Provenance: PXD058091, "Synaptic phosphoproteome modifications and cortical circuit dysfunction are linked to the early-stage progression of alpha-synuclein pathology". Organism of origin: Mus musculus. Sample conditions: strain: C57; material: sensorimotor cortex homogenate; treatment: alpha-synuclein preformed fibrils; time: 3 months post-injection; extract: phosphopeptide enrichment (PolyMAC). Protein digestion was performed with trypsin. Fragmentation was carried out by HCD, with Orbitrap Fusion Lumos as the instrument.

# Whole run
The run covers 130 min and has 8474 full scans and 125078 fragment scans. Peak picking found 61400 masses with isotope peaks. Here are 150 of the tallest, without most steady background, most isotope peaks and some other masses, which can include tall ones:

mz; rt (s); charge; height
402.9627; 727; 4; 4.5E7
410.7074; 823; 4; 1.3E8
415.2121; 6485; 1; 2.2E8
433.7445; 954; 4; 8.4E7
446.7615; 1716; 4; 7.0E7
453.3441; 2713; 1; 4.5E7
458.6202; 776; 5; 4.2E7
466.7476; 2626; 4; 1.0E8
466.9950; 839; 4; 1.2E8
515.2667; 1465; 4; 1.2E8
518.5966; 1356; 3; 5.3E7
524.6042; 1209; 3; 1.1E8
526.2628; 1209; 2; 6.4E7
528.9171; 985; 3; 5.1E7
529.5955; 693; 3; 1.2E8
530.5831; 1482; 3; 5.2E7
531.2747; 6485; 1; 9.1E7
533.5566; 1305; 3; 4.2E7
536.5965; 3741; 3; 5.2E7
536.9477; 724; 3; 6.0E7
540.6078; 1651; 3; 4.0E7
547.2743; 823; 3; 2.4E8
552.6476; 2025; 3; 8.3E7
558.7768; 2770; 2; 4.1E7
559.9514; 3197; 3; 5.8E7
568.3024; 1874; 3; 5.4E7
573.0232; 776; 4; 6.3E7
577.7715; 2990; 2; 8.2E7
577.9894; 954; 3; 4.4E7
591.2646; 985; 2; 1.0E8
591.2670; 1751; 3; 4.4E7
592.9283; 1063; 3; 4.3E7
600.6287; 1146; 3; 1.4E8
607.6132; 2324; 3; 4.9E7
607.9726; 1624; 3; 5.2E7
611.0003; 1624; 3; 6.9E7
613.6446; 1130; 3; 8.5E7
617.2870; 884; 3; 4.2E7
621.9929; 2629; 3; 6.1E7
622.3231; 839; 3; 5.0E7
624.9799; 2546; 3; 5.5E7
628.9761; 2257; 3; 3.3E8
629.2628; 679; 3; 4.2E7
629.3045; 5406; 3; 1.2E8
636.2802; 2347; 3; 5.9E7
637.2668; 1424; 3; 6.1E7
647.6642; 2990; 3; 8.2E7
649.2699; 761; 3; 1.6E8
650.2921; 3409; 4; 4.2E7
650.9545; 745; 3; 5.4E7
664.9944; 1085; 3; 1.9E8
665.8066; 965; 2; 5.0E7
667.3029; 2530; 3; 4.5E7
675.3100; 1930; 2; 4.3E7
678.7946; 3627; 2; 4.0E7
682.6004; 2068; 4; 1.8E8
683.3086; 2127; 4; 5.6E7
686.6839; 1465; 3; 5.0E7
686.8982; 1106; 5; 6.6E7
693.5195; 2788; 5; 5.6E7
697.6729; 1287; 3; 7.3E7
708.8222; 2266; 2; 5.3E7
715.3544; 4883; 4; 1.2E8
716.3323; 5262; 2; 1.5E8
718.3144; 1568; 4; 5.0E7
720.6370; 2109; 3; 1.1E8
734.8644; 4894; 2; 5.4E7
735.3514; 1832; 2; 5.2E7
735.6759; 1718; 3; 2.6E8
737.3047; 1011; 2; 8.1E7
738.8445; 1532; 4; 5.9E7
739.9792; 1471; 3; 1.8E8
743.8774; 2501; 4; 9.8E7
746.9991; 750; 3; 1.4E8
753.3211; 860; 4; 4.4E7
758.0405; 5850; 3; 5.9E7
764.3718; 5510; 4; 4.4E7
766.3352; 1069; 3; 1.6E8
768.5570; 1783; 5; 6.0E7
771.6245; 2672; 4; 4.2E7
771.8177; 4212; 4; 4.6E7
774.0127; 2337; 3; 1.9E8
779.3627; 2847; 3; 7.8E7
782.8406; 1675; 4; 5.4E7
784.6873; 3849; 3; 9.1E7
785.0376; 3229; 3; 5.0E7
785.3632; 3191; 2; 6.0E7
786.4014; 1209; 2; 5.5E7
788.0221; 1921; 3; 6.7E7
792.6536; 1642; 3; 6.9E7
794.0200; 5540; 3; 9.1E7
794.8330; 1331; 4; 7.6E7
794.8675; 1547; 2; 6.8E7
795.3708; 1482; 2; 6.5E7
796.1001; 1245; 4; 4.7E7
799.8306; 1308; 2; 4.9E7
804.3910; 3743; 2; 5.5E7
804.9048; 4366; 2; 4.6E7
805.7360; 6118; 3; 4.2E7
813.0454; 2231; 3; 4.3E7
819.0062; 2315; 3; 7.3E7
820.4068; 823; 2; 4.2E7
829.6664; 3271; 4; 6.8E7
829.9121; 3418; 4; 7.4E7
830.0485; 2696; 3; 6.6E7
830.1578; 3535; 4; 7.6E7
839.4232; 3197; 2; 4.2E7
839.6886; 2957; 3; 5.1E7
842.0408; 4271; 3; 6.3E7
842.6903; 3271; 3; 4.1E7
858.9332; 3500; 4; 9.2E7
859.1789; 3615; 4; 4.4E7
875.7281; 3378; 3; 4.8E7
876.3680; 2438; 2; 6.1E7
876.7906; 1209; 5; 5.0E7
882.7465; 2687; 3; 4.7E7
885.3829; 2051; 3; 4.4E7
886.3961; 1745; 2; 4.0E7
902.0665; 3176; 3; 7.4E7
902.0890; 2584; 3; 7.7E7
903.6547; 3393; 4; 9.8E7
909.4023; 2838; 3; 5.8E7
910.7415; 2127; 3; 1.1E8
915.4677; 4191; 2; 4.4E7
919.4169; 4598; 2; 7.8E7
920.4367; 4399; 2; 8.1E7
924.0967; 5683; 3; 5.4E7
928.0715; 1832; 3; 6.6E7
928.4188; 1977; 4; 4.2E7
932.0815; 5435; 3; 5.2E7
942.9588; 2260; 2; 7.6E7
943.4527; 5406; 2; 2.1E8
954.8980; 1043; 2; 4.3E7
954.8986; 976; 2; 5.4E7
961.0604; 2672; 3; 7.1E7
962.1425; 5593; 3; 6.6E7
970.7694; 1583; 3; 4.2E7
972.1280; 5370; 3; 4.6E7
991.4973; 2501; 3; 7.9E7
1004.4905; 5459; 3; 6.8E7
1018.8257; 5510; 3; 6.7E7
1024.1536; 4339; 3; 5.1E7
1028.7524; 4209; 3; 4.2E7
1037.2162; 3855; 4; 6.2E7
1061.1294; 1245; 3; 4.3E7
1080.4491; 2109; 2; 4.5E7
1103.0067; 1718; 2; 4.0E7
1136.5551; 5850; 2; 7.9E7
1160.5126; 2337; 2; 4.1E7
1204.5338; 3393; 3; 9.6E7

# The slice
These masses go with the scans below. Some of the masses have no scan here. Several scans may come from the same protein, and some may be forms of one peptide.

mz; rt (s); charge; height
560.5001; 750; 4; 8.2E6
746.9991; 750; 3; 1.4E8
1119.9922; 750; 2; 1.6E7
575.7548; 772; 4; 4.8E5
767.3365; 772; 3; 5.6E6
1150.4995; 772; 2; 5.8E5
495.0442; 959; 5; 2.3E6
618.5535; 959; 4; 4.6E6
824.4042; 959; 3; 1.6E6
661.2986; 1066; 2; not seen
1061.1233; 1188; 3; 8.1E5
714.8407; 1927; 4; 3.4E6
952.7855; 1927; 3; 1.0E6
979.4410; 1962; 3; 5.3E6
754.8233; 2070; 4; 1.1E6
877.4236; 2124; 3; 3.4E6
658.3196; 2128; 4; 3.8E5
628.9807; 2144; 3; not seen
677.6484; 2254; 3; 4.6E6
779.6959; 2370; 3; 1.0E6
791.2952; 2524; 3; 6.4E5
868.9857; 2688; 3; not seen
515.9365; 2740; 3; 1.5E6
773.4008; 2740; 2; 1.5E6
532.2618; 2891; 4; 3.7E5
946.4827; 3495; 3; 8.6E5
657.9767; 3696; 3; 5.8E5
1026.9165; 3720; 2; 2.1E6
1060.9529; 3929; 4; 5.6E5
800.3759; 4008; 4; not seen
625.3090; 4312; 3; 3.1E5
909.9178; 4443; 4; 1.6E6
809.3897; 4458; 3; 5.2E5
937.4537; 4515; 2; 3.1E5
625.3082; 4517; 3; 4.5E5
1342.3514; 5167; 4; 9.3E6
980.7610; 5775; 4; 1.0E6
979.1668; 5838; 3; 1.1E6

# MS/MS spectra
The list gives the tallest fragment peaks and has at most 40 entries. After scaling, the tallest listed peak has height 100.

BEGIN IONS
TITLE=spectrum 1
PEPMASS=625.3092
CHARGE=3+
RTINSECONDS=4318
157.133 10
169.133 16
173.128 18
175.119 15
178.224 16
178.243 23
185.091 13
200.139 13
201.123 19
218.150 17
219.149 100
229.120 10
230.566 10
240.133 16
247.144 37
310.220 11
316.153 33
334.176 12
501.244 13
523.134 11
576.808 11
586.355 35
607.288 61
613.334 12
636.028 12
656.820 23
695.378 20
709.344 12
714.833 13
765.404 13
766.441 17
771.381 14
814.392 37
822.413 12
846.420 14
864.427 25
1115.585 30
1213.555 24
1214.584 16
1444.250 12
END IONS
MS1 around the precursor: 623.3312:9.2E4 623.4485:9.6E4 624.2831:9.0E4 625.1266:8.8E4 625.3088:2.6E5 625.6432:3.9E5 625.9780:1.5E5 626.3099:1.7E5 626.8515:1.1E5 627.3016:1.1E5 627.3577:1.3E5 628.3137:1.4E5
Shortlist: {"VFSLDVPDHPT[Phospho]PTGLAK": 0.98}
From: Protein phosphatase 1 regulatory subunit 29 (Elfn2, Q68FM6)
Peak assignments: y2 +AK = 218.150; y6 = 586.355; y8 +PT[Phospho] = 864.427; y9++ +H = 501.244; y11 +PD = 1213.555; y11++ = 607.288; y12++ +V = 656.820; y15++ +SLD = 814.392; b2 +VF = 247.144; b3 +S = 334.176; y2-H2O = 200.139; y2-NH3 = 201.123; y8-H3PO4 = 766.441; y8-H2O = 846.420; y11-H3PO4 = 1115.585; y15-H3PO4++ = 765.404; a2 = 219.149; int LD = 229.120; int SLD = 316.153

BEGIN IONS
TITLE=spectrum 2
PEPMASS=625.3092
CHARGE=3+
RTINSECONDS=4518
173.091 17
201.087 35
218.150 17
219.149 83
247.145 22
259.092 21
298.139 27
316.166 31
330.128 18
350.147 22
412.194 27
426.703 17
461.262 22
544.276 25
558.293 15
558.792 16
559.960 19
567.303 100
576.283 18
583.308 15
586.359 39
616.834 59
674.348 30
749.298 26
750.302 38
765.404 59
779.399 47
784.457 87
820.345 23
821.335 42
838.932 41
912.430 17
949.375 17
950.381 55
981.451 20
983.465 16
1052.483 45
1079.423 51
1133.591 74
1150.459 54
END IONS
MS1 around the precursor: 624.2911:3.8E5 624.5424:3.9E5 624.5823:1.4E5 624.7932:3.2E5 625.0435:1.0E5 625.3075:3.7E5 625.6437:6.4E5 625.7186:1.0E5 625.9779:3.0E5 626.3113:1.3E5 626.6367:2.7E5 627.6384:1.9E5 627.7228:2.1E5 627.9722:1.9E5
Same precursor as scan 1, but 3 min later. A modification may sit on another residue here, which would move the fragments between the two sites. The peaks in common include scan 1's b2, y2 and y6.
Shortlist: {"VFS[Phospho]LDVPDHPTPTGLAK": 0.99}
From: Protein phosphatase 1 regulatory subunit 29 (Elfn2, Q68FM6)
Peak assignments: y2 +AK = 218.150; y6 = 586.359; y8 +PT = 784.457; y9++ +H = 461.262; y11 +PD = 1133.591; y11++ = 567.303; y12++ +V = 616.834; y13++ +D = 674.348; b2 +VF = 247.145; y11-H2O++ = 558.293; y11-NH3++ = 558.792; y15-H3PO4++ = 765.404; y16-H3PO4++ = 838.932; b3-H3PO4 = 316.166; b5-H3PO4 = 544.276; a2 = 219.149; int PDH = 350.147

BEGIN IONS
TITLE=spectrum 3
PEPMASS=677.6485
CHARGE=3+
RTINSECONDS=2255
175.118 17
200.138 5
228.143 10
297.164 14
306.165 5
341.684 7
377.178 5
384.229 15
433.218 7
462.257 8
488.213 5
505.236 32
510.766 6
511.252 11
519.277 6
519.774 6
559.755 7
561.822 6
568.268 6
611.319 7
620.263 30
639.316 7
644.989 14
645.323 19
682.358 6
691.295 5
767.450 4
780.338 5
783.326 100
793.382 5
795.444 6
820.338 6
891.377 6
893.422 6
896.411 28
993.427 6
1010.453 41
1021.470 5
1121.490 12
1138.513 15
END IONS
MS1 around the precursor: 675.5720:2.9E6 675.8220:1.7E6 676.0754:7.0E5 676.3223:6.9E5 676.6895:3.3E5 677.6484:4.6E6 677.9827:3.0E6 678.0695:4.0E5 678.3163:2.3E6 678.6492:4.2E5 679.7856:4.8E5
Shortlist: {"RAS[Phospho]GKEALQNIYDQSDR": 0.99}
From: Dihydropyrimidinase-related protein 2 (Dpysl2, A0AAQ4VMY7)
Peak assignments: y1 +R = 175.118; y3 +SD = 377.178; y4 +Q = 505.236; y5 +D = 620.263; y6 +Y = 783.326; y7 +I = 896.411; y8 +N = 1010.453; y9 +Q = 1138.513; b2 +RA = 228.143; b7 = 780.338; b8 +L = 893.422; b10++ +QN = 568.268; y4-NH3 = 488.213; y8-NH3 = 993.427; y9-NH3 = 1121.490; b3-H3PO4 = 297.164; b6-H3PO4 = 611.319; b6-H2O = 691.295; b6-H3PO4++ = 306.165; b7-H3PO4 = 682.358; b7-H3PO4++ = 341.684; b8-H3PO4 = 795.444; b9-H3PO4++ = 462.257; b10-H3PO4++ = 519.277; b10-NH3++ = 559.755; precursor-H3PO4+++ = 644.989; b10-H3PO4++ 13C = 519.774; precursor-H3PO4+++ 13C = 645.323

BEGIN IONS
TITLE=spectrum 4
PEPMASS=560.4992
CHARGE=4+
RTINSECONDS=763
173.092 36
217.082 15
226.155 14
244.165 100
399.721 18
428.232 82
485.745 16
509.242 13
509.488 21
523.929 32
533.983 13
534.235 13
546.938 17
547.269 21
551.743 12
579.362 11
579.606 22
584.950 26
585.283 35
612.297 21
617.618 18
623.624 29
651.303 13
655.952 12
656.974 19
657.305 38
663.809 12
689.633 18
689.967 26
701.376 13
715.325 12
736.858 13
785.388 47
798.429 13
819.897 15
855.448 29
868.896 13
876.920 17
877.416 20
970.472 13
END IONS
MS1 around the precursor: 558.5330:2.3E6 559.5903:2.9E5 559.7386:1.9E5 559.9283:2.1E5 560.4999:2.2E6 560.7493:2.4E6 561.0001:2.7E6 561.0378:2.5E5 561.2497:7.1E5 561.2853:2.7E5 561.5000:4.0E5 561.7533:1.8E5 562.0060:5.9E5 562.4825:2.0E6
Shortlist: {"ATTDNS[Phospho]PSSKAEDGPAKEEPK": 0.95}
From: Neuromodulin (Gap43, P06837)
Peak assignments: y2 +PK = 244.165; y6 = 701.376; y7 +P = 798.429; y7++ = 399.721; y8 +G = 855.448; y8++ = 428.232; y9 +D = 970.472; y9++ = 485.745; y14++ = 736.858; y15++ +P = 785.388; y15+++ = 523.929; y16++ +S[Phospho] = 868.896; y16+++ = 579.606; y17+++ +N = 617.618; y18+++ +D = 655.952; y19+++ +T = 689.633; b2 +AT = 173.092; y2-H2O = 226.155; y16-H3PO4++ = 819.897; y17-H3PO4++ = 876.920; int TD = 217.082; y19+++ 13C = 689.967; y17-H3PO4++ 13C = 877.416

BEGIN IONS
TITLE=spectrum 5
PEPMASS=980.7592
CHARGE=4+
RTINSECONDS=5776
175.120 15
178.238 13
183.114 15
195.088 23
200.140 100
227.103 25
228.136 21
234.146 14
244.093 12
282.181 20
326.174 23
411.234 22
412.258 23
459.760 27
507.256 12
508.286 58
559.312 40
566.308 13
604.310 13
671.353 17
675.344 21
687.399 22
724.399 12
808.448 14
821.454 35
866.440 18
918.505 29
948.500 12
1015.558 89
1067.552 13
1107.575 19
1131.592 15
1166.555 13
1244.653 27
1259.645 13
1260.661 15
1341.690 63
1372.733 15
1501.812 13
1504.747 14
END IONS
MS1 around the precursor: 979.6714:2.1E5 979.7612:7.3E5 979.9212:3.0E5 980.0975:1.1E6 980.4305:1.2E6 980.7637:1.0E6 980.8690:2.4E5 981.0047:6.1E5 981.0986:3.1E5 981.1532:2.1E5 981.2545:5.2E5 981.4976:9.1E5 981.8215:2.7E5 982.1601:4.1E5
Shortlist: {"TASLPAIPNPFPELTGAAPGS[Phospho]PPSVAPSSLPPPPSQPPAK": 0.25, "TAS[Phospho]LPAIPNPFPELTGAAPGSPPSVAPSSLPPPPSQPPAK": 0.15, "T[Phospho]ASLPAIPNPFPELTGAAPGSPPSVAPSSLPPPPSQPPAK": 0.05}
Localization is not certain.
From: Growth factor receptor-bound protein 10 (Grb10, Q60760), if the peptide is right
Peak assignments (top candidate): y4 = 412.258; y7 +PSQ = 724.399; y8 +P = 821.454; y8++ = 411.234; y9 +P = 918.505; y9++ = 459.760; y10 +P = 1015.558; y10++ = 508.286; y2-H2O = 200.140; int LPA = 282.181; int PPPSQ = 507.256; int PPPPSQ = 604.310

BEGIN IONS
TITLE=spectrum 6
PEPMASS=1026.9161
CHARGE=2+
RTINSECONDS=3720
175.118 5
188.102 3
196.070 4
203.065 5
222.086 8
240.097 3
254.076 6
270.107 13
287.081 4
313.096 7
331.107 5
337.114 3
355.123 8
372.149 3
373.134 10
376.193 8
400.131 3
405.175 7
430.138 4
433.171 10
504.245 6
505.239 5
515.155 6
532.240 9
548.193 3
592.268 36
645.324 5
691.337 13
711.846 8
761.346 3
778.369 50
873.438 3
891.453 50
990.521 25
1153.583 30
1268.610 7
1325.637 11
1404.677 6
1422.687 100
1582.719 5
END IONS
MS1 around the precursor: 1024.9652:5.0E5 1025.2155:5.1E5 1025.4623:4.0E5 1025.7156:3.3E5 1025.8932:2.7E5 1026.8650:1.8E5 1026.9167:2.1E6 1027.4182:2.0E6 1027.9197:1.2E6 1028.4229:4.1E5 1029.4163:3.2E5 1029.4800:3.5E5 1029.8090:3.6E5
Shortlist: {"DSS[Phospho]TC[Carbamidomethyl]PGDYVLSVSENSR": 0.65, "DSST[Phospho]C[Carbamidomethyl]PGDYVLSVSENSR": 0.30}
Localization is not certain.
From: Crk-like protein (Crkl, P47941)
Peak assignments (top candidate): y1 +R = 175.118; y3 +NS = 376.193; y4 +E = 505.239; y5 +S = 592.268; y6 +V = 691.337; y7 +S = 778.369; y8 +L = 891.453; y9 +V = 990.521; y10 +Y = 1153.583; y11 +D = 1268.610; y12 +G = 1325.637; y13 +P = 1422.687; y13++ = 711.846; y14 +C[Carbamidomethyl] = 1582.719; b2 +DS = 203.065; y7-NH3 = 761.346; y8-H2O = 873.438; y13-H2O = 1404.677; b4-H3PO4 = 373.134; int PGD = 270.107; int C[Carbamidomethyl]PGD = 430.138; int PGDY = 433.171; int PGDYV = 532.240; int PGDYVL = 645.324

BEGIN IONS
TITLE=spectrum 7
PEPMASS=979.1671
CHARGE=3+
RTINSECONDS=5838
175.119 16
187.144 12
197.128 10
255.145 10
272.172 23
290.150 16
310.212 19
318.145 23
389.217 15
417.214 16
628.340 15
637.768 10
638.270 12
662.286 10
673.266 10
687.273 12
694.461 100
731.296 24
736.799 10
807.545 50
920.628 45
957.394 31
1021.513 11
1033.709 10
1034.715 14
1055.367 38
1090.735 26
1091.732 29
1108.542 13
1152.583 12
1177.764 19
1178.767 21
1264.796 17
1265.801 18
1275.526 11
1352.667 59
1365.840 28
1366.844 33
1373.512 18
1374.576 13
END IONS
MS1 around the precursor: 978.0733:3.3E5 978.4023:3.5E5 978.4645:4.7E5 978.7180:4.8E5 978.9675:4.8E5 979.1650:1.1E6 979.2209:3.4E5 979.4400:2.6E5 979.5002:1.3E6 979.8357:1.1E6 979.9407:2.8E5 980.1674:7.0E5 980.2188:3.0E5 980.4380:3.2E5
Shortlist: {"SDSRSES[Phospho]PEPGYVVTSSGLLLPVLLPR": 0.55, "SDSRS[Phospho]ESPEPGYVVTSSGLLLPVLLPR": 0.15, "SDS[Phospho]RSESPEPGYVVTSSGLLLPVLLPR": 0.15, "S[Phospho]DSRSESPEPGYVVTSSGLLLPVLLPR": 0.15}
Localization is not certain.
From: Alsin (Als2, Q920R0)
Peak assignments (top candidate): y1 +R = 175.119; y2 +P = 272.172; y6 = 694.461; y7 +L = 807.545; y8 +L = 920.628; y9 +L = 1033.709; y10 +G = 1090.735; y11 +S = 1177.764; y12 +S = 1264.796; y13 +T = 1365.840; b9 = 1055.367; y2-NH3 = 255.145; b7-H3PO4 = 731.296; b9-H3PO4 = 957.394; b12-H3PO4++ = 637.768; int PV = 197.128; int LPV = 310.212; int PGY = 318.145; int PGYV = 417.214; b12-H3PO4++ 13C = 638.270; y10 13C = 1091.732; y11 13C = 1178.767; y12 13C = 1265.801; y13 13C = 1366.844

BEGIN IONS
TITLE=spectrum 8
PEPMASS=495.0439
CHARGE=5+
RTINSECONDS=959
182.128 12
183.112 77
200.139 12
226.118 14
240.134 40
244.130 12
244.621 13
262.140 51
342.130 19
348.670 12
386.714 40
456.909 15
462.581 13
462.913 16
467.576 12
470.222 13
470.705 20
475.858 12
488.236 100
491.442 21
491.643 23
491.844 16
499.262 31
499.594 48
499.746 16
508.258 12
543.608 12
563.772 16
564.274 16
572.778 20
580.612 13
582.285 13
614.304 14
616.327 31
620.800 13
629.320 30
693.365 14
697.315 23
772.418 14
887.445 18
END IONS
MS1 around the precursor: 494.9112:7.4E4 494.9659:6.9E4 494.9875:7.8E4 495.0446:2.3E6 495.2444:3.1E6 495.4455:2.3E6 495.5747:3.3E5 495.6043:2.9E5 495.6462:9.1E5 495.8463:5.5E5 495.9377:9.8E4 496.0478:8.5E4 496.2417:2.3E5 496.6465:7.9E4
Shortlist: {"QVEKNDEDQKIEQDGVKPEDK": 0.99}
From: Neuromodulin (Gap43, P06837)
Peak assignments: y2 +DK = 262.140; y4 +PE = 488.236; y4++ = 244.621; y5 +K = 616.327; y7 +GV = 772.418; y7++ = 386.714; y8 +D = 887.445; y9++ +Q = 508.258; y10++ +E = 572.778; y11++ +I = 629.320; y12++ +K = 693.365; y12+++ = 462.581; y14+++ +DQ = 543.608; y2-H2O = 244.130; y4-H2O = 470.222; y9-NH3++ = 499.746; y10-H2O++ = 563.772; y11-NH3++ = 620.800; b5-NH3 = 582.285; b6-NH3 = 697.315; b6-H2O++ = 348.670; b8-H2O++ = 470.705; a2 = 200.139; precursor-H2O^5 = 491.442; precursor-NH3^5 = 491.643; int PED = 342.130; y12+++ 13C = 462.913; precursor-NH3^5 13C = 491.844; y10-H2O++ 13C = 564.274

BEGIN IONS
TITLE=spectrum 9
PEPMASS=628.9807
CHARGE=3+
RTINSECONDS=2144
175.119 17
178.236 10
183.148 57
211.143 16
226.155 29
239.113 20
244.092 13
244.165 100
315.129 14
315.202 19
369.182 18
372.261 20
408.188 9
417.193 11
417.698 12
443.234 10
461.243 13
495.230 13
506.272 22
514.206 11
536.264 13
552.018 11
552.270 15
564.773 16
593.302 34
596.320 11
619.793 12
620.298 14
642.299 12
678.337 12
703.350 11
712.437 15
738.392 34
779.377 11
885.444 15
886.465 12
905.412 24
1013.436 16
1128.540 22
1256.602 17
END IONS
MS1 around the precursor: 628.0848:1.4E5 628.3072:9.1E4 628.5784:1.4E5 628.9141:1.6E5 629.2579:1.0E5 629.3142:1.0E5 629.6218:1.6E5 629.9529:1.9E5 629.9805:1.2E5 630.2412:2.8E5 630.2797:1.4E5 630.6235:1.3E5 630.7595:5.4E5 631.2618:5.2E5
Shortlist: {"SKDQAVGAGGEFGGHDKPK": 0.90}
From: Vesicular inhibitory amino acid transporter (Slc32a1, O35633)
Peak assignments: y2 +PK = 244.165; y3 +K = 372.261; y7 = 738.392; y8 +F = 885.444; y8++ = 443.234; y10++ +GE = 536.264; y11 +G = 1128.540; y11++ = 564.773; y13 +GA = 1256.602; y14++ +V = 678.337; y2-H2O = 226.155; y13-H2O++ = 619.793; y13-NH3++ = 620.298; int GGE = 244.092; int DQA = 315.129

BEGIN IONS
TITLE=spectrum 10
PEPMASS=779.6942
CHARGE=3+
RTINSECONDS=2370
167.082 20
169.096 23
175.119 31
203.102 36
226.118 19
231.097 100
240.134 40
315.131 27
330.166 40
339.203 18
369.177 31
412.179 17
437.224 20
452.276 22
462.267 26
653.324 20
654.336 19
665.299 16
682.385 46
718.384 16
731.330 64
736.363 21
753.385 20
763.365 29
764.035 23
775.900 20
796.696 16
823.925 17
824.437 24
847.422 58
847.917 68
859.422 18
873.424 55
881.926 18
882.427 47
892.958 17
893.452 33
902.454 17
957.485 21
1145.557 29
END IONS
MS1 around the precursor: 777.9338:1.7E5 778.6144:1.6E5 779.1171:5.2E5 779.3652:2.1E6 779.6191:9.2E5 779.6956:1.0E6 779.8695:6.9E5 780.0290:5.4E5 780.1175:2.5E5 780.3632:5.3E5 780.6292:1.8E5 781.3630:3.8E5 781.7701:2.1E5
Shortlist: none found

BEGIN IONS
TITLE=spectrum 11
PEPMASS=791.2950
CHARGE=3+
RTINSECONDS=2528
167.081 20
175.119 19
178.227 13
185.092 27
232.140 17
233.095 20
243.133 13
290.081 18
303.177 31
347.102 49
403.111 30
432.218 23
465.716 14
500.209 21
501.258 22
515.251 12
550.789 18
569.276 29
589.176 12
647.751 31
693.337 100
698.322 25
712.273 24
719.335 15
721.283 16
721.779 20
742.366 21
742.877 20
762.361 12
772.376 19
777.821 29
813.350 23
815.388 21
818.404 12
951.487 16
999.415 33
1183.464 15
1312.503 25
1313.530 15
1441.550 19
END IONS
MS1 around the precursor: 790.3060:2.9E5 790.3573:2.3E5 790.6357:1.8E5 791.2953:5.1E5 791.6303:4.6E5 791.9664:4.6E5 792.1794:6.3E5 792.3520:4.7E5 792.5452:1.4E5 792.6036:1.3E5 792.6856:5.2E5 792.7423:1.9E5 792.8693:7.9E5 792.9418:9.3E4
Shortlist: {"EMC[Carbamidomethyl]EGLLEES[Phospho]DGEDEHEAGR": 0.99}
From: Ribosome biogenesis protein NOP53 (Nop53, Q8BK35)
Peak assignments: y1 +R = 175.119; y2 +G = 232.140; y3 +A = 303.177; y4 +E = 432.218; y5 +H = 569.276; y6 +E = 698.322; y7 +D = 813.350; y9 +GE = 999.415; y9++ = 500.209; y11-H3PO4 = 1183.464; y12-H3PO4 = 1312.503; y13-H3PO4 = 1441.550; y13-H3PO4++ = 721.283; y14-H3PO4++ = 777.821; b3-H2O = 403.111; b5-H2O = 589.176; a2 = 233.095; int LE = 243.133; int C[Carbamidomethyl]E = 290.081; int C[Carbamidomethyl]EG = 347.102; y13-H3PO4++ 13C = 721.779

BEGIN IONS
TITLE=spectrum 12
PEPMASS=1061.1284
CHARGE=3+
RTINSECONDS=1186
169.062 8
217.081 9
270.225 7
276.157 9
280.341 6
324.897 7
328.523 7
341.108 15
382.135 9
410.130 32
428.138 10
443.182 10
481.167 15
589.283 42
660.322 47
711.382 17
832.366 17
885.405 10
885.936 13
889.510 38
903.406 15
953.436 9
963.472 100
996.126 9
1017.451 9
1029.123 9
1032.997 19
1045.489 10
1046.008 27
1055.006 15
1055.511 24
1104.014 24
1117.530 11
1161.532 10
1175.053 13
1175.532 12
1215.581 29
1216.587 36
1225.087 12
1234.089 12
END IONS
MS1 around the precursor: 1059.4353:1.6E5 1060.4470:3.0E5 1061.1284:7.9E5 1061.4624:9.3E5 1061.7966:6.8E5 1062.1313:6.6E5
Shortlist: {"EGDGSATTDAAPATS[Phospho]PKAEEPSKAGDAPSEEK": 0.40, "EGDGSATTDAAPAT[Phospho]SPKAEEPSKAGDAPSEEK": 0.05}
Localization is not certain.
From: Neuromodulin (Gap43, P06837), if the peptide is right
Peak assignments (top candidate): y2 +EK = 276.157; y5 +PSE = 589.283; y6 +A = 660.322; y8 +GD = 832.366; y9 +A = 903.406; y12 +PSK = 1215.581; y9-H2O = 885.405; b2-H2O = 169.062; b4-H2O = 341.108; b5-H2O = 428.138; y12 13C = 1216.587

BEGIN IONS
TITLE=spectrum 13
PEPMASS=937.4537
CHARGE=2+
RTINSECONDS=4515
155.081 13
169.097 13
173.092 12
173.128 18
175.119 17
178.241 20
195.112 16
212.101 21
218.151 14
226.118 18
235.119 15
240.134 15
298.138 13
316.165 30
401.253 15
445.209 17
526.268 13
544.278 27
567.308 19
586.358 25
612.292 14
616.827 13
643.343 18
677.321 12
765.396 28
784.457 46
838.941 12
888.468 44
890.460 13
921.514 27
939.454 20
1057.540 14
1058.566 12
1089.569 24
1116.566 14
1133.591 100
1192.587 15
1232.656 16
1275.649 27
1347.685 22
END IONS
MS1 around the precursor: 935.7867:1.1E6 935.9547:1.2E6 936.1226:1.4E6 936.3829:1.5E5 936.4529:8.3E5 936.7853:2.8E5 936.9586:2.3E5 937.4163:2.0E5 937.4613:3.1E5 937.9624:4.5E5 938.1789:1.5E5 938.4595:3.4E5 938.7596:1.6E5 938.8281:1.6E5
The same neutral mass as scan 2, at another charge and at about the same time. Shared peaks include that scan's y2, y6, y8, y11, y11++ and y12++.
Shortlist: {"VFS[Phospho]LDVPDHPTPTGLAK": 0.90}
From: Protein phosphatase 1 regulatory subunit 29 (Elfn2, Q68FM6)
Peak assignments: y2 +AK = 218.151; y6 = 586.358; y8 +PT = 784.457; y9 +H = 921.514; y11 +PD = 1133.591; y11++ = 567.308; y12 +V = 1232.656; y12++ = 616.827; y13 +D = 1347.685; y11-NH3 = 1116.566; y15-H3PO4++ = 765.396; y16-H3PO4++ = 838.941; b3-H3PO4 = 316.165; b5-H3PO4 = 544.278; b6-H3PO4 = 643.343; precursor-H3PO4++ = 888.468; int HP = 235.119

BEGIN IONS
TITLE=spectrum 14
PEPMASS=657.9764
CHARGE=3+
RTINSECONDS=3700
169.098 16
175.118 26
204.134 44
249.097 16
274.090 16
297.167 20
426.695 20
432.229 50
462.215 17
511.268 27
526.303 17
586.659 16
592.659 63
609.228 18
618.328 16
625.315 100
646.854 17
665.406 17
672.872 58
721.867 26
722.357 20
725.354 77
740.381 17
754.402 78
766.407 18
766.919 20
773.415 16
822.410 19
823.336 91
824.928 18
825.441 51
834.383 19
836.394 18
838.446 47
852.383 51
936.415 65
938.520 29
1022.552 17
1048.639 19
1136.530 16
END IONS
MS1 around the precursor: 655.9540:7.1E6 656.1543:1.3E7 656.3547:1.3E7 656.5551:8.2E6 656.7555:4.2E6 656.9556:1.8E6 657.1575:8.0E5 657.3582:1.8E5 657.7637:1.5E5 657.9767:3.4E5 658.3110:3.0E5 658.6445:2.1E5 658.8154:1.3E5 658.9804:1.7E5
Shortlist: {"RAS[Phospho]VDVDLLAPRS[Phospho]PMGK": 0.99}
From: Phospholipid phosphatase-related protein type 3 (Plppr3, Q7TPB0)
Peak assignments: y2 +GK = 204.134; y4 +PM = 432.229; y7 +PRS[Phospho] = 852.383; y7++ = 426.695; y8++ +A = 462.215; b7 = 823.336; b8 +L = 936.415; y7-H3PO4 = 754.402; y7-H2O = 834.383; y8-H3PO4 = 825.441; y9-H3PO4 = 938.520; y10-H3PO4++ = 526.303; b3-H3PO4 = 297.167; b5-H3PO4 = 511.268; b7-H3PO4 = 725.354; b8-H3PO4 = 838.446; b10-H3PO4 = 1022.552; b13-H3PO4++ = 721.867; precursor-H3PO4+++ = 625.315; int AP = 169.098

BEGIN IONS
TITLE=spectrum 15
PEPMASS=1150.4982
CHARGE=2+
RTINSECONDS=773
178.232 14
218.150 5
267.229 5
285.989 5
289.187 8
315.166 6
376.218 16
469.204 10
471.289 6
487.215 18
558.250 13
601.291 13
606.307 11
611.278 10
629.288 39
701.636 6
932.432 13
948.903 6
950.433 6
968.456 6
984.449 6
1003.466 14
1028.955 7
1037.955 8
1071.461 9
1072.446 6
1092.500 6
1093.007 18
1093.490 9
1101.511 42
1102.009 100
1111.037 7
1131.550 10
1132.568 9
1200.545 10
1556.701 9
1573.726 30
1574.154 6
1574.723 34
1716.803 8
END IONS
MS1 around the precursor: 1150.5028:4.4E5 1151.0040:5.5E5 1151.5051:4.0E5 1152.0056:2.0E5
Shortlist: {"KGEGDAAPSEEKAGS[Phospho]AETESAAK": 0.95}
From: Neuromodulin (Gap43, P06837)
Peak assignments: y2 +AK = 218.150; y3 +A = 289.187; y4 +S = 376.218; y6 +TE = 606.307; b3 +KGE = 315.166; b5 +GD = 487.215; b6 +A = 558.250; b7 +A = 629.288; b11 = 1071.461; y10-H3PO4 = 932.432; y11-H3PO4 = 1003.466; y16-H3PO4 = 1573.726; b5-H2O = 469.204; b7-H2O = 611.278; a7 = 601.291; precursor-H3PO4++ = 1101.511; precursor-H3PO4++ 13C = 1102.009; y16-H3PO4 13C = 1574.723

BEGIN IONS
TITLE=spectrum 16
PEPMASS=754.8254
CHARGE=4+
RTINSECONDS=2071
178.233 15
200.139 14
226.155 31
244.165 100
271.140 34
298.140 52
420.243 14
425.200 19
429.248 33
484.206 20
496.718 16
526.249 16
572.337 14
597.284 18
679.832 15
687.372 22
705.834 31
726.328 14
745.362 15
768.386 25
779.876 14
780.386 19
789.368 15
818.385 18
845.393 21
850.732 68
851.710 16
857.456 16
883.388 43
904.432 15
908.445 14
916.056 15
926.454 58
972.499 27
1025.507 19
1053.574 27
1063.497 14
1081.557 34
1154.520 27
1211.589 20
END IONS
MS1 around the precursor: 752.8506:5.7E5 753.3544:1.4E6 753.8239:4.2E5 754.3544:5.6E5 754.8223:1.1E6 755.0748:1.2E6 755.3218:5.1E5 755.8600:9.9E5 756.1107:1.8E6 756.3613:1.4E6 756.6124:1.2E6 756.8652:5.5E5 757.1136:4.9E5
Shortlist: {"AAQPPTETAES[Phospho]S[Phospho]QAEEEKDAVDEAKPK": 0.20, "AAQPPT[Phospho]ETAES[Phospho]SQAEEEKDAVDEAKPK": 0.20, "AAQPPTET[Phospho]AES[Phospho]SQAEEEKDAVDEAKPK": 0.15, "AAQPPT[Phospho]ETAESS[Phospho]QAEEEKDAVDEAKPK": 0.15}
Localization is not certain.
From: Neuromodulin (Gap43, P06837), if the peptide is right
Peak assignments (top candidate): y2 +PK = 244.165; y5 +EAK = 572.337; y6 +D = 687.372; y8++ +AV = 429.248; y9 +D = 972.499; y12++ +EEK = 679.832; y14++ +AE = 779.876; y24+++ = 916.056; b3 +AAQ = 271.140; y2-H2O = 226.155; int PPTE = 425.200; int PPTET = 526.249; int PPTETA = 597.284

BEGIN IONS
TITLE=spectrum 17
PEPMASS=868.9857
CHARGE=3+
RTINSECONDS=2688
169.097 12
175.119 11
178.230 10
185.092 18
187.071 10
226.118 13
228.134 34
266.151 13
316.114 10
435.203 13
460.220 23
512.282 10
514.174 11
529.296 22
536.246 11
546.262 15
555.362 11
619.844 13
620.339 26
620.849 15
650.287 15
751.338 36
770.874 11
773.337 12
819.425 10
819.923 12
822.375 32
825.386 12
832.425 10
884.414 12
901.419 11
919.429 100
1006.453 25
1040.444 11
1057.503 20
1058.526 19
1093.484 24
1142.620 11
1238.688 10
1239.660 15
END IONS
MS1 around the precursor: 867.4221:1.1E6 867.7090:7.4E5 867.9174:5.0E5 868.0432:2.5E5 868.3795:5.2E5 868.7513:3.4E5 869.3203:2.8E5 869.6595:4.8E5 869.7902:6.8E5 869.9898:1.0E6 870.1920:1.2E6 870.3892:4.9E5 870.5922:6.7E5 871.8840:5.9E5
Shortlist: {"ETC[Carbamidomethyl]S[Phospho]PVS[Phospho]EGEEFSSPATNTC[Carbamidomethyl]GAK": 0.50, "ET[Phospho]C[Carbamidomethyl]S[Phospho]PVSEGEEFSSPATNTC[Carbamidomethyl]GAK": 0.30, "ET[Phospho]C[Carbamidomethyl]SPVS[Phospho]EGEEFSSPATNTC[Carbamidomethyl]GAK": 0.05}
Localization is not certain.
From: Solute carrier family 7 member 14 (Slc7a14, Q8BXR1)
Peak assignments (top candidate): y4 = 435.203; y5 +T = 536.246; y6 +N = 650.287; y7 +T = 751.338; y8 +A = 822.375; y9 +P = 919.429; y9++ = 460.220; y10 +S = 1006.453; y11 +S = 1093.484; y9-H2O = 901.419; int PA = 169.097; int SP = 185.092; int EG = 187.071; int EGE = 316.114

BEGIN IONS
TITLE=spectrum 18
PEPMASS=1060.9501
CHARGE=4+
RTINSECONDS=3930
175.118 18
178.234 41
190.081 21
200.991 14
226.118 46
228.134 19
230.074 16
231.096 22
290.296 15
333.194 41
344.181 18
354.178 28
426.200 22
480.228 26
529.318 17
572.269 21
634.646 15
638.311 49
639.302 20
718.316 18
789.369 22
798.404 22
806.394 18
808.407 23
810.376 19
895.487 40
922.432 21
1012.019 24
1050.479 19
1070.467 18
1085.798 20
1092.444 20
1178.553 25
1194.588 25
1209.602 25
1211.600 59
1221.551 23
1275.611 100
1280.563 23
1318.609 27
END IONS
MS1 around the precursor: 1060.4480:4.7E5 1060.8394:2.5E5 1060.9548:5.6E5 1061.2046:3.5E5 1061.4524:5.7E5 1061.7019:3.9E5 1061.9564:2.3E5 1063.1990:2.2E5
Shortlist: {"YGTELNQGDMKPPS[Phospho]YDSDEGNETEVQPQQNSQLM[Oxidation]WK via the M+1 peak": 0.15, "YGTELNQGDMKPPSYDS[Phospho]DEGNETEVQPQQNSQLM[Oxidation]WK via the M+1 peak": 0.15, "YGT[Phospho]ELNQGDMKPPSYDSDEGNETEVQPQQNSQLM[Oxidation]WK via the M+1 peak": 0.10, "YGTELNQGDMKPPSYDSDEGNET[Phospho]EVQPQQNSQLM[Oxidation]WK via the M+1 peak": 0.10}
Localization is not certain.
From: Striatin (Strn, O55106), if the peptide is right
Peak assignments (top candidate): y2 +WK = 333.194; y3 +M[Oxidation] = 480.228; y6 +SQL = 808.407; y7 +N = 922.432; y9 +QQ = 1178.553; y10 +P = 1275.611; y10++ = 638.311; b10-NH3 = 1092.444; int TEL = 344.181; int QPQ = 354.178

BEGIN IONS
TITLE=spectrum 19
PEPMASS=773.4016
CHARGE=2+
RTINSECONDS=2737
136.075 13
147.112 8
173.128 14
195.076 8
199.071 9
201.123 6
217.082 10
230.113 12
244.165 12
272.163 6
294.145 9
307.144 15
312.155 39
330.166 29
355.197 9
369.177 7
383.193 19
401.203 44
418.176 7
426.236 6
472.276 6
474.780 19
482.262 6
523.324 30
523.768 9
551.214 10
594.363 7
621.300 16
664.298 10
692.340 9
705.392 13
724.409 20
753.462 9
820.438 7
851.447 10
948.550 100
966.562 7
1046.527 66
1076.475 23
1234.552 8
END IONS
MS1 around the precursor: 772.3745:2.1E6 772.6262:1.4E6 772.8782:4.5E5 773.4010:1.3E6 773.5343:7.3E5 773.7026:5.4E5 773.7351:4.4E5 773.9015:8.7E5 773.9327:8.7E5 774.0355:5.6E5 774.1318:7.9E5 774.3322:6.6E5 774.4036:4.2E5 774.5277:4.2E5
Shortlist: {"ESIAVPEKAPIS[Phospho]PK": 0.99}
From: Isoform 4 of Microtubule-actin cross-linking factor 1, isoforms 1/2/3/4 (Macf1, Q9QXZ0-4)
Peak assignments: y1 +K = 147.112; y2 +P = 244.165; y5 +PIS[Phospho] = 621.300; y6 +A = 692.340; y7 +K = 820.438; y9 +PE = 1046.527; y9++ = 523.768; b2 +ES = 217.082; b3 +I = 330.166; b4 +A = 401.203; y5-H3PO4 = 523.324; y6-H3PO4 = 594.363; y9-H3PO4 = 948.550; y9-H3PO4++ = 474.780; b2-H2O = 199.071; b3-H2O = 312.155; b4-H2O = 383.193; b5-H2O = 482.262; precursor-H3PO4++ = 724.409; int SI-CO = 173.128; int SI = 201.123; int PEK = 355.197; int PEKA = 426.236

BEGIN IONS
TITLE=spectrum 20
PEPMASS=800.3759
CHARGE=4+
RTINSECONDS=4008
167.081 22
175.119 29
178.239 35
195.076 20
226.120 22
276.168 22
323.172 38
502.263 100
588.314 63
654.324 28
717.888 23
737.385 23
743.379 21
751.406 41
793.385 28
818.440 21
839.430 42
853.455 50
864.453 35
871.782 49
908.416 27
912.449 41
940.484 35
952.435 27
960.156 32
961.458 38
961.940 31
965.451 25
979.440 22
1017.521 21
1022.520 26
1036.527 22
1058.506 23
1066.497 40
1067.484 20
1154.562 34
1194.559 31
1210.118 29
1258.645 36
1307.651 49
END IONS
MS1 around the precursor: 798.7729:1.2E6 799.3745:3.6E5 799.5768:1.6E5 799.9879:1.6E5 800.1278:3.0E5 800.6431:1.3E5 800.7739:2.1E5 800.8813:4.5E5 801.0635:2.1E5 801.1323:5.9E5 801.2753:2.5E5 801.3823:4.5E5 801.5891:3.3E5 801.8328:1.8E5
Shortlist: {"ETDRLINSELGS[Phospho]PSRADPLSADYQPETR via the M+1 peak": 0.45, "ET[Phospho]DRLINSELGSPSRADPLSADYQPETR via the M+1 peak": 0.25, "ETDRLINS[Phospho]ELGSPSRADPLSADYQPETR via the M+1 peak": 0.10, "ETDRLINSELGSPS[Phospho]RADPLSADYQPETR via the M+1 peak": 0.05}
Localization is not certain.
From: Heparan-alpha-glucosaminide N-acetyltransferase (Hgsnat, Q3UDW8)
Peak assignments (top candidate): y1 +R = 175.119; y2 +T = 276.168; y4 +PE = 502.263; y6 +YQ = 793.385; y7 +D = 908.416; y8 +A = 979.440; y9 +S = 1066.497; b9 = 1058.506; b8-NH3 = 912.449; b10-NH3 = 1154.562; b17-H2O++ = 952.435; b19-H3PO4++ = 1017.521; b22-NH3++ = 1194.559

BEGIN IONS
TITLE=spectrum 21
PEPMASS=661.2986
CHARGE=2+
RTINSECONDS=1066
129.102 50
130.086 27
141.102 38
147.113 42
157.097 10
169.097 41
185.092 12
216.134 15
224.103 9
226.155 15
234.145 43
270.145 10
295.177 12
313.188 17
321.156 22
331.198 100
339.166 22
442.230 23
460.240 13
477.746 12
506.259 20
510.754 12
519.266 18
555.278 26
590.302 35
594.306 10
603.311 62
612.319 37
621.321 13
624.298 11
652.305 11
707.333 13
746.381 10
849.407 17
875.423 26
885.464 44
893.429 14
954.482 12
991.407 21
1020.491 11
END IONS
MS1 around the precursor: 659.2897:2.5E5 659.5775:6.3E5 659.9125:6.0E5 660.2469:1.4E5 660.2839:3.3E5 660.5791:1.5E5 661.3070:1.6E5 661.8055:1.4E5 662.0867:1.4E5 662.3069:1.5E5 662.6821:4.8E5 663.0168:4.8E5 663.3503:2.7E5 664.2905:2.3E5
Shortlist: {"PATS[Phospho]PKAEEPSK": 0.90}
From: Neuromodulin (Gap43, P06837)
Peak assignments: y1 +K = 147.113; y2 +S = 234.145; y3 +P = 331.198; y4 +E = 460.240; y8 = 885.464; b2 +PA = 169.097; b3 +T = 270.145; b9 = 991.407; y1-H2O = 129.102; y1-NH3 = 130.086; y2-H2O = 216.134; y3-H2O = 313.188; y4-H2O = 442.230; y9-H3PO4 = 954.482; y9-H3PO4++ = 477.746; b4-H3PO4 = 339.166; b9-H3PO4 = 893.429; a2 = 141.102; precursor-H3PO4++ = 612.319; precursor-H2O++ = 652.305; int PS-CO = 157.097; int PS = 185.092; int PK = 226.155; int PKAEE = 555.278

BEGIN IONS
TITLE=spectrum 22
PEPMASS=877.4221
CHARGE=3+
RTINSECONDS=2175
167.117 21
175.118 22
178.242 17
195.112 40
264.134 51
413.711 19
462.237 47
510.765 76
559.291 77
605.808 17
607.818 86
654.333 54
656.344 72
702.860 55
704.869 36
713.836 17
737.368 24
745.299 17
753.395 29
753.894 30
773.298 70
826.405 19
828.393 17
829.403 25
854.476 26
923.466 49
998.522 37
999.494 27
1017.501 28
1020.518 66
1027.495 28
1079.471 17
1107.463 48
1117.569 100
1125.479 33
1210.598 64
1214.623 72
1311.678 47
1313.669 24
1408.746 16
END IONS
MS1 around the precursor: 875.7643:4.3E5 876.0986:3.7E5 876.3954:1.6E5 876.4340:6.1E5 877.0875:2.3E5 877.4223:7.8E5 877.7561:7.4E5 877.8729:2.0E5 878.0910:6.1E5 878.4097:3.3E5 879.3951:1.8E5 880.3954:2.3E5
Shortlist: {"ARSS[Phospho]YGAPPSAPPPPPPPPPQGGSQR": 0.45, "ARS[Phospho]SYGAPPSAPPPPPPPPPQGGSQR": 0.40}
Localization is not certain.
From: Transmembrane protein 121B (Tmem121b, Q99MX7)
Peak assignments (top candidate): y1 +R = 175.118; y8 = 826.405; y8++ = 413.711; y9 +P = 923.466; y9++ = 462.237; y10 +P = 1020.518; y10++ = 510.765; y11 +P = 1117.569; y11++ = 559.291; y12 +P = 1214.623; y12++ = 607.818; y13 +P = 1311.678; y13++ = 656.344; y14 +P = 1408.746; y14++ = 704.869; y15++ +P = 753.395; b7 = 773.298; b11 = 1125.479; b11-H3PO4 = 1027.495; b11-H2O = 1107.463; a7 = 745.299; int PP-CO = 167.117; int PP = 195.112; y15++ 13C = 753.894

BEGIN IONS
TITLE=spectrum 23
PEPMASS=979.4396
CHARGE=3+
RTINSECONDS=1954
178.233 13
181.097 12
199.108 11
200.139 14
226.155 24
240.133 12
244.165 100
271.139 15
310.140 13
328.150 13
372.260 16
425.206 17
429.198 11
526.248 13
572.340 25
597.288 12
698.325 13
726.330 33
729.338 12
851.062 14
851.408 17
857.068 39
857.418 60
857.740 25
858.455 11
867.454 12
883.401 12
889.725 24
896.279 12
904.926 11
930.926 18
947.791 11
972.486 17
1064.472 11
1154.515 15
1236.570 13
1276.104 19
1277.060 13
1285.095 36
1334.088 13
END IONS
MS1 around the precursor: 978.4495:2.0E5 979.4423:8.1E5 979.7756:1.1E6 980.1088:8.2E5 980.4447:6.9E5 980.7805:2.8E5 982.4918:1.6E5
Shortlist: {"AAQPPT[Phospho]ETAESSQAEEEKDAVDEAKPK": 0.20, "AAQPPTET[Phospho]AESSQAEEEKDAVDEAKPK": 0.15, "AAQPPTETAESS[Phospho]QAEEEKDAVDEAKPK": 0.10, "AAQPPTETAES[Phospho]SQAEEEKDAVDEAKPK": 0.10}
Localization is not certain.
From: Neuromodulin (Gap43, P06837), if the peptide is right
Peak assignments (top candidate): y2 +PK = 244.165; y3 +K = 372.260; y5 +EA = 572.340; y9 = 972.486; y17++ = 930.926; b3 +AAQ = 271.139; y2-H2O = 226.155

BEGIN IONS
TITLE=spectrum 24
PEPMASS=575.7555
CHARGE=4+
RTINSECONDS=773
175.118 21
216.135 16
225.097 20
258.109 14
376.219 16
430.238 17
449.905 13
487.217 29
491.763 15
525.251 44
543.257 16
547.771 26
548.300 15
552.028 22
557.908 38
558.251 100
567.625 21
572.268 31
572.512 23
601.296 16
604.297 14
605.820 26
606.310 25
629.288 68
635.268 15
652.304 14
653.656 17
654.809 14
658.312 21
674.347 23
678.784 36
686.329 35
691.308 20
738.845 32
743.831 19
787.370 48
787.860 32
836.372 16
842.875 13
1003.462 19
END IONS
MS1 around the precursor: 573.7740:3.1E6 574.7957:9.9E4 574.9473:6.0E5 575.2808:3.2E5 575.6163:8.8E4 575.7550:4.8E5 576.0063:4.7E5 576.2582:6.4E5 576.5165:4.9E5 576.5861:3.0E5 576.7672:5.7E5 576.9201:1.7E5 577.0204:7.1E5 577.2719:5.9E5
The same neutral mass as scan 15, at another charge and at about the same time. Recurring here: that scan's b5, b6, b7, y4 and y6.
Shortlist: {"KGEGDAAPSEEKAGS[Phospho]AETESAAK": 0.65, "KGEGDAAPS[Phospho]EEKAGSAETESAAK": 0.20, "KGEGDAAPSEEKAGSAET[Phospho]ESAAK": 0.05}
Localization is not certain.
From: Neuromodulin (Gap43, P06837)
Peak assignments (top candidate): y4 = 376.219; y6 +TE = 606.310; y16+++ = 557.908; b5 = 487.217; b6 +A = 558.251; b7 +A = 629.288; y11-H3PO4 = 1003.462; y15-H3PO4++ = 738.845; y16-H3PO4++ = 787.370; a7 = 601.296; int DAA = 258.109

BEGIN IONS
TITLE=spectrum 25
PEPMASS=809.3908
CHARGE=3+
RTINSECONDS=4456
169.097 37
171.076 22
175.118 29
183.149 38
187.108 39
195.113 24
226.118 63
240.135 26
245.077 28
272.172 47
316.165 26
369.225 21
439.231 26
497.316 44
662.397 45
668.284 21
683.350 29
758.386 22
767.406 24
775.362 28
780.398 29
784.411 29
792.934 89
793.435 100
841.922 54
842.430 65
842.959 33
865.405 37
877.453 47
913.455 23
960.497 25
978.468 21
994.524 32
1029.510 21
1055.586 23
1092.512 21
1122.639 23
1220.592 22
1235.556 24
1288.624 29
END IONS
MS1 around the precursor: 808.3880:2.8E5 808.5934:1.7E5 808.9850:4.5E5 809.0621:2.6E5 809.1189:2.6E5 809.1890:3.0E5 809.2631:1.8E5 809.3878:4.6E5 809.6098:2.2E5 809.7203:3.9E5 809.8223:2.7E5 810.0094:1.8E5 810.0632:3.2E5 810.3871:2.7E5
Shortlist: {"AAEDEEVPAFFKNLGSGS[Phospho]PKPR": 0.70, "AAEDEEVPAFFKNLGS[Phospho]GSPKPR": 0.20}
Localization is not certain.
From: Dihydropyrimidinase-related protein 2 (Dpysl2, A0AAQ4VMY7)
Peak assignments (top candidate): y1 +R = 175.118; y2 +P = 272.172; y4 +PK = 497.316; y9 = 978.468; y10 +N = 1092.512; y11 +K = 1220.592; y15++ = 841.922; y8-H3PO4 = 767.406; y10-H3PO4 = 994.524; y11-H3PO4 = 1122.639; y15-H3PO4++ = 792.934; int PAF = 316.165; y15-H3PO4++ 13C = 793.435; y15++ 13C = 842.430

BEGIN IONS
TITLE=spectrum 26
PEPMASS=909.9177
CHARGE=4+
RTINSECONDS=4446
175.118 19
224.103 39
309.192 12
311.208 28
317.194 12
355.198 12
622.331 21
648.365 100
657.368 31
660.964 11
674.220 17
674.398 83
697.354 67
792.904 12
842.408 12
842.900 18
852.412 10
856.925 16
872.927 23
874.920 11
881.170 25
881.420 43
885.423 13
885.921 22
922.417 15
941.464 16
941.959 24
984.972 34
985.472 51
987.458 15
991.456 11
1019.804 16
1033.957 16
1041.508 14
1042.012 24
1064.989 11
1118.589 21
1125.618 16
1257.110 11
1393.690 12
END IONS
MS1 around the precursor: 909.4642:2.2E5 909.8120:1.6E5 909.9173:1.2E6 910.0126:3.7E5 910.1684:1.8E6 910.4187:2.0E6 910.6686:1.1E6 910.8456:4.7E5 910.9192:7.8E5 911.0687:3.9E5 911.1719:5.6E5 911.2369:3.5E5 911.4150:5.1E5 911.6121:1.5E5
Shortlist: {"ATS[Phospho]LKSSEAAGSSSLISHC[Carbamidomethyl]SSDPADRLS[Phospho]PFLAAR": 0.30, "AT[Phospho]SLKSSEAAGSSSLISHC[Carbamidomethyl]SSDPADRLS[Phospho]PFLAAR": 0.25, "ATSLKSS[Phospho]EAAGSSSLISHC[Carbamidomethyl]SSDPADRLS[Phospho]PFLAAR": 0.20, "ATSLKS[Phospho]SEAAGSSSLISHC[Carbamidomethyl]SSDPADRLS[Phospho]PFLAAR": 0.10}
Localization is not certain.
From: TBC1 domain family member 24 (Tbc1d24, Q3UUG6)
Peak assignments (top candidate): y1 +R = 175.118; y3 +AA = 317.194; y6 +PFL = 674.398; y12 = 1393.690; y12++ = 697.354; y18++ = 1033.957; y12-H3PO4++ = 648.365; y15-H3PO4++ = 792.904; y16-H3PO4++ = 872.927; y17-H3PO4++ = 941.464; y18-H3PO4++ = 984.972; y19-H3PO4++ = 1041.508; y24-H3PO4++ = 1257.110; b4-H3PO4 = 355.198; precursor-H3PO4++++ = 885.423; y17-H3PO4++ 13C = 941.959; y18-H3PO4++ 13C = 985.472; y19-H3PO4++ 13C = 1042.012

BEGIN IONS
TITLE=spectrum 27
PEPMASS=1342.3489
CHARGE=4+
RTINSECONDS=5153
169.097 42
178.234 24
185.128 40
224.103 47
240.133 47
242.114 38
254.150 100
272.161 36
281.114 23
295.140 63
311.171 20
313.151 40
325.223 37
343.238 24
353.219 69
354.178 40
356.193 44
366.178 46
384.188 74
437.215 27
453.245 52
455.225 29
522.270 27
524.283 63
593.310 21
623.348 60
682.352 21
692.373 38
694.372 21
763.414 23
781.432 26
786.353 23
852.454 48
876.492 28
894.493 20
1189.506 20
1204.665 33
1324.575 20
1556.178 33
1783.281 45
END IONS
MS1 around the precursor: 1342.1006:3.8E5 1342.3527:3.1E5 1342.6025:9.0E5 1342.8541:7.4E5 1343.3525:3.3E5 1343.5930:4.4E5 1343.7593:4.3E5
Shortlist: not identified

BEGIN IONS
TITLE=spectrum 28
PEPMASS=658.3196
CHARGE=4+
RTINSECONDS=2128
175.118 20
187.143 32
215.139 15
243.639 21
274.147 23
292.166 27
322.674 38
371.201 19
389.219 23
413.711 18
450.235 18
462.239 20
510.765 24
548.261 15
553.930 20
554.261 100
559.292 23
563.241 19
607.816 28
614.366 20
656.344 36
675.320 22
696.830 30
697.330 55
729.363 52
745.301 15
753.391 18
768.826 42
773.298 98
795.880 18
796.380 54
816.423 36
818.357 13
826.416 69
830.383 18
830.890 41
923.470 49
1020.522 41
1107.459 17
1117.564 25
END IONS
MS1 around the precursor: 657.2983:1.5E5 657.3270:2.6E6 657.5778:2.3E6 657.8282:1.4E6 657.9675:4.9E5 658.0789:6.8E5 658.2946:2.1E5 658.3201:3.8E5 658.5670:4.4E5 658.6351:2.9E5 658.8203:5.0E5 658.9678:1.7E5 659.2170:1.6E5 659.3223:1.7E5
Shortlist: {"ARSS[Phospho]YGAPPSAPPPPPPPPPQGGSQR": 0.40, "ARS[Phospho]SYGAPPSAPPPPPPPPPQGGSQR": 0.40, "ARSSY[Phospho]GAPPSAPPPPPPPPPQGGSQR": 0.05}
Localization is not certain.
From: Transmembrane protein 121B (Tmem121b, Q99MX7)
Peak assignments (top candidate): y1 +R = 175.118; y7 = 729.363; y8 +P = 826.416; y8++ = 413.711; y9 +P = 923.470; y9++ = 462.239; y10 +P = 1020.522; y10++ = 510.765; y11++ +P = 559.292; y12++ +P = 607.816; y13++ +P = 656.344; y15++ +PP = 753.391; b7 = 773.298; b11++ = 563.241; b7-H3PO4 = 675.320; b11-H2O = 1107.459; a7 = 745.301; int PPP = 292.166; int PPPP = 389.219; int PPSAP = 450.235

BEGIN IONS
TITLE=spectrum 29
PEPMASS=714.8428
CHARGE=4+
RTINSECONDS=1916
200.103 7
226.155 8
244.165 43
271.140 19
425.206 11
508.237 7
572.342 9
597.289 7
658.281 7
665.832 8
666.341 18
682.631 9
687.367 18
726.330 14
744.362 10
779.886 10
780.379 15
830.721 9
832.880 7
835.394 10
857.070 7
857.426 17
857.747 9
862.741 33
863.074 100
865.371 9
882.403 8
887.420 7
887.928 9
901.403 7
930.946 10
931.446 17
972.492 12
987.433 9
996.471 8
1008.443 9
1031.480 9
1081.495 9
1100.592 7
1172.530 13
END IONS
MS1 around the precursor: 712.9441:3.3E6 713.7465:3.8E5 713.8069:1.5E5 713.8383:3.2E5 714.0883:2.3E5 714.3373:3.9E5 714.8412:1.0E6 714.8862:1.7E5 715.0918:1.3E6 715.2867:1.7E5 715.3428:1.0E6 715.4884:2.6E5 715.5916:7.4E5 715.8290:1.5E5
Shortlist: {"AAQPPTETAESSQAEEEKDAVDEAKPK": 0.90}
From: Neuromodulin (Gap43, P06837)
Peak assignments: y2 +PK = 244.165; y5 +EAK = 572.342; y6 +D = 687.367; y9 +DAV = 972.492; y10 +K = 1100.592; y13++ +EEE = 744.362; y14++ +A = 779.886; y16++ +SQ = 887.420; y17++ +S = 930.946; y20++ +TAE = 1081.495; y24+++ = 862.741; b3 +AAQ = 271.140; b10 = 996.471; y2-H2O = 226.155; y15-NH3++ = 835.394; int PPTE = 425.206; int PPTETA = 597.289; y24+++ 13C = 863.074; y16++ 13C = 887.928; y17++ 13C = 931.446

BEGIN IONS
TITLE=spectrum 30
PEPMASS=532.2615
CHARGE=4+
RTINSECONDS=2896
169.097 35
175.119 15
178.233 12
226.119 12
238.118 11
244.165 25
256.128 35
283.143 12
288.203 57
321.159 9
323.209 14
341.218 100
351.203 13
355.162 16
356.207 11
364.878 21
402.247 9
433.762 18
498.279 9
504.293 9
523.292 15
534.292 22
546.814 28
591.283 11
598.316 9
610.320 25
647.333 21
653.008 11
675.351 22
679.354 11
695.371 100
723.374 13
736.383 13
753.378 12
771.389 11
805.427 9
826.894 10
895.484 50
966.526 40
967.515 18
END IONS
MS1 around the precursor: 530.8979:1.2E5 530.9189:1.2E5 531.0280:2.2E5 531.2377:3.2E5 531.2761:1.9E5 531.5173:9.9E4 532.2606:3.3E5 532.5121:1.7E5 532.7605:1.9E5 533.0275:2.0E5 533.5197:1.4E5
Shortlist: {"AQRPPEGMS[Phospho]PELPPRDLR": 0.90}
From: non-specific serine/threonine protein kinase (Lmtk3, A0A3B2WCD2)
Peak assignments: y1 +R = 175.119; y2 +L = 288.203; y7++ = 433.762; y8++ +E = 498.279; y9++ +P = 546.814; y9+++ = 364.878; b3 +AQR = 356.207; b6 +PPE = 679.354; b7 +G = 736.383; y12-H3PO4++ = 675.351; int PELPP = 534.292

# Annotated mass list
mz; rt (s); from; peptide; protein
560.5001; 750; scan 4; ATTDNS[Phospho]PSSKAEDGPAKEEPK; Gap43
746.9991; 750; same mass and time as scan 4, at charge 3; ATTDNS[Phospho]PSSKAEDGPAKEEPK; Gap43
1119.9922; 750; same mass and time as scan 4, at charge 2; ATTDNS[Phospho]PSSKAEDGPAKEEPK; Gap43
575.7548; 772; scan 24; KGEGDAAPSEEKAGS[Phospho]AETESAAK (site uncertain); Gap43
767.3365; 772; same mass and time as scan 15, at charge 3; KGEGDAAPSEEKAGS[Phospho]AETESAAK; Gap43
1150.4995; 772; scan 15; KGEGDAAPSEEKAGS[Phospho]AETESAAK; Gap43
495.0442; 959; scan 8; QVEKNDEDQKIEQDGVKPEDK; Gap43
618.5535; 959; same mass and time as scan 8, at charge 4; QVEKNDEDQKIEQDGVKPEDK; Gap43
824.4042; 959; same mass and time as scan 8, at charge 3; QVEKNDEDQKIEQDGVKPEDK; Gap43
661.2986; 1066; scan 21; PATS[Phospho]PKAEEPSK; Gap43
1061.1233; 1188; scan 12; EGDGSATTDAAPATS[Phospho]PKAEEPSKAGDAPSEEK (only a guess); Gap43, if the peptide is right
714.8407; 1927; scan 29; AAQPPTETAESSQAEEEKDAVDEAKPK; Gap43
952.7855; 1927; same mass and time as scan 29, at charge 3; AAQPPTETAESSQAEEEKDAVDEAKPK; Gap43
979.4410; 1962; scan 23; AAQPPT[Phospho]ETAESSQAEEEKDAVDEAKPK (only a guess); Gap43, if the peptide is right
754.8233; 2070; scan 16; AAQPPTETAES[Phospho]S[Phospho]QAEEEKDAVDEAKPK (only a guess); Gap43, if the peptide is right
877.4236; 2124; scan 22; ARSS[Phospho]YGAPPSAPPPPPPPPPQGGSQR (site uncertain); Tmem121b
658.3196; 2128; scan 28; ARSS[Phospho]YGAPPSAPPPPPPPPPQGGSQR (site uncertain); Tmem121b
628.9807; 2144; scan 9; SKDQAVGAGGEFGGHDKPK; Slc32a1
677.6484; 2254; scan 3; RAS[Phospho]GKEALQNIYDQSDR; Dpysl2
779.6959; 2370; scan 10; no label; -
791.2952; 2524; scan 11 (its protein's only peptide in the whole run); EMC[Carbamidomethyl]EGLLEES[Phospho]DGEDEHEAGR; Nop53 (rests on one peptide)
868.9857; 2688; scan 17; ETC[Carbamidomethyl]S[Phospho]PVS[Phospho]EGEEFSSPATNTC[Carbamidomethyl]GAK (site uncertain); Slc7a14
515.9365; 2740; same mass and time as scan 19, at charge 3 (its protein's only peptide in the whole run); ESIAVPEKAPIS[Phospho]PK; Macf1 (rests on one peptide)
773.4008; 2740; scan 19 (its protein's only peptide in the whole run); ESIAVPEKAPIS[Phospho]PK; Macf1 (rests on one peptide)
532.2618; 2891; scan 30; AQRPPEGMS[Phospho]PELPPRDLR; Lmtk3
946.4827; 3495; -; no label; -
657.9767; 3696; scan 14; RAS[Phospho]VDVDLLAPRS[Phospho]PMGK; Plppr3
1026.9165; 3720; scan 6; DSS[Phospho]TC[Carbamidomethyl]PGDYVLSVSENSR (site uncertain); Crkl
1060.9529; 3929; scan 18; YGTELNQGDMKPPS[Phospho]YDSDEGNETEVQPQQNSQLM[Oxidation]WK via the M+1 peak (only a guess); Strn, if the peptide is right
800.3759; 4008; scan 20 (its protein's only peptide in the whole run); ETDRLINSELGS[Phospho]PSRADPLSADYQPETR via the M+1 peak (site uncertain); Hgsnat (rests on one peptide)
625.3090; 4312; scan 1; VFSLDVPDHPT[Phospho]PTGLAK; Elfn2
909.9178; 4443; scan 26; ATS[Phospho]LKSSEAAGSSSLISHC[Carbamidomethyl]SSDPADRLS[Phospho]PFLAAR (site uncertain); Tbc1d24
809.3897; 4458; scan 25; AAEDEEVPAFFKNLGSGS[Phospho]PKPR (site uncertain); Dpysl2
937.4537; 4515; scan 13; VFS[Phospho]LDVPDHPTPTGLAK; Elfn2
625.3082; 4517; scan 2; VFS[Phospho]LDVPDHPTPTGLAK; Elfn2
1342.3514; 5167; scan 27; no label; -
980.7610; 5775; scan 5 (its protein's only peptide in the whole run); TASLPAIPNPFPELTGAAPGS[Phospho]PPSVAPSSLPPPPSQPPAK (only a guess); Grb10, if the peptide is right (rests on one peptide)
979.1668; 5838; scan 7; SDSRSES[Phospho]PEPGYVVTSSGLLLPVLLPR (site uncertain); Als2

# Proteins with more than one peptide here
- Scans 3 and 25: 2 peptides of Dihydropyrimidinase-related protein 2 (Dpysl2, A0AAQ4VMY7). These scans cover residues 10-31 and 101-117 of its 673 residues.
- Scans 4, 8, 15, 21, 24 and 29: 5 peptides of Neuromodulin (Gap43, P06837). These scans cover residues 10-30, 93-104, 114-157 and 182-208 of its 227 residues. Scans 12, 16 and 23 may belong here too.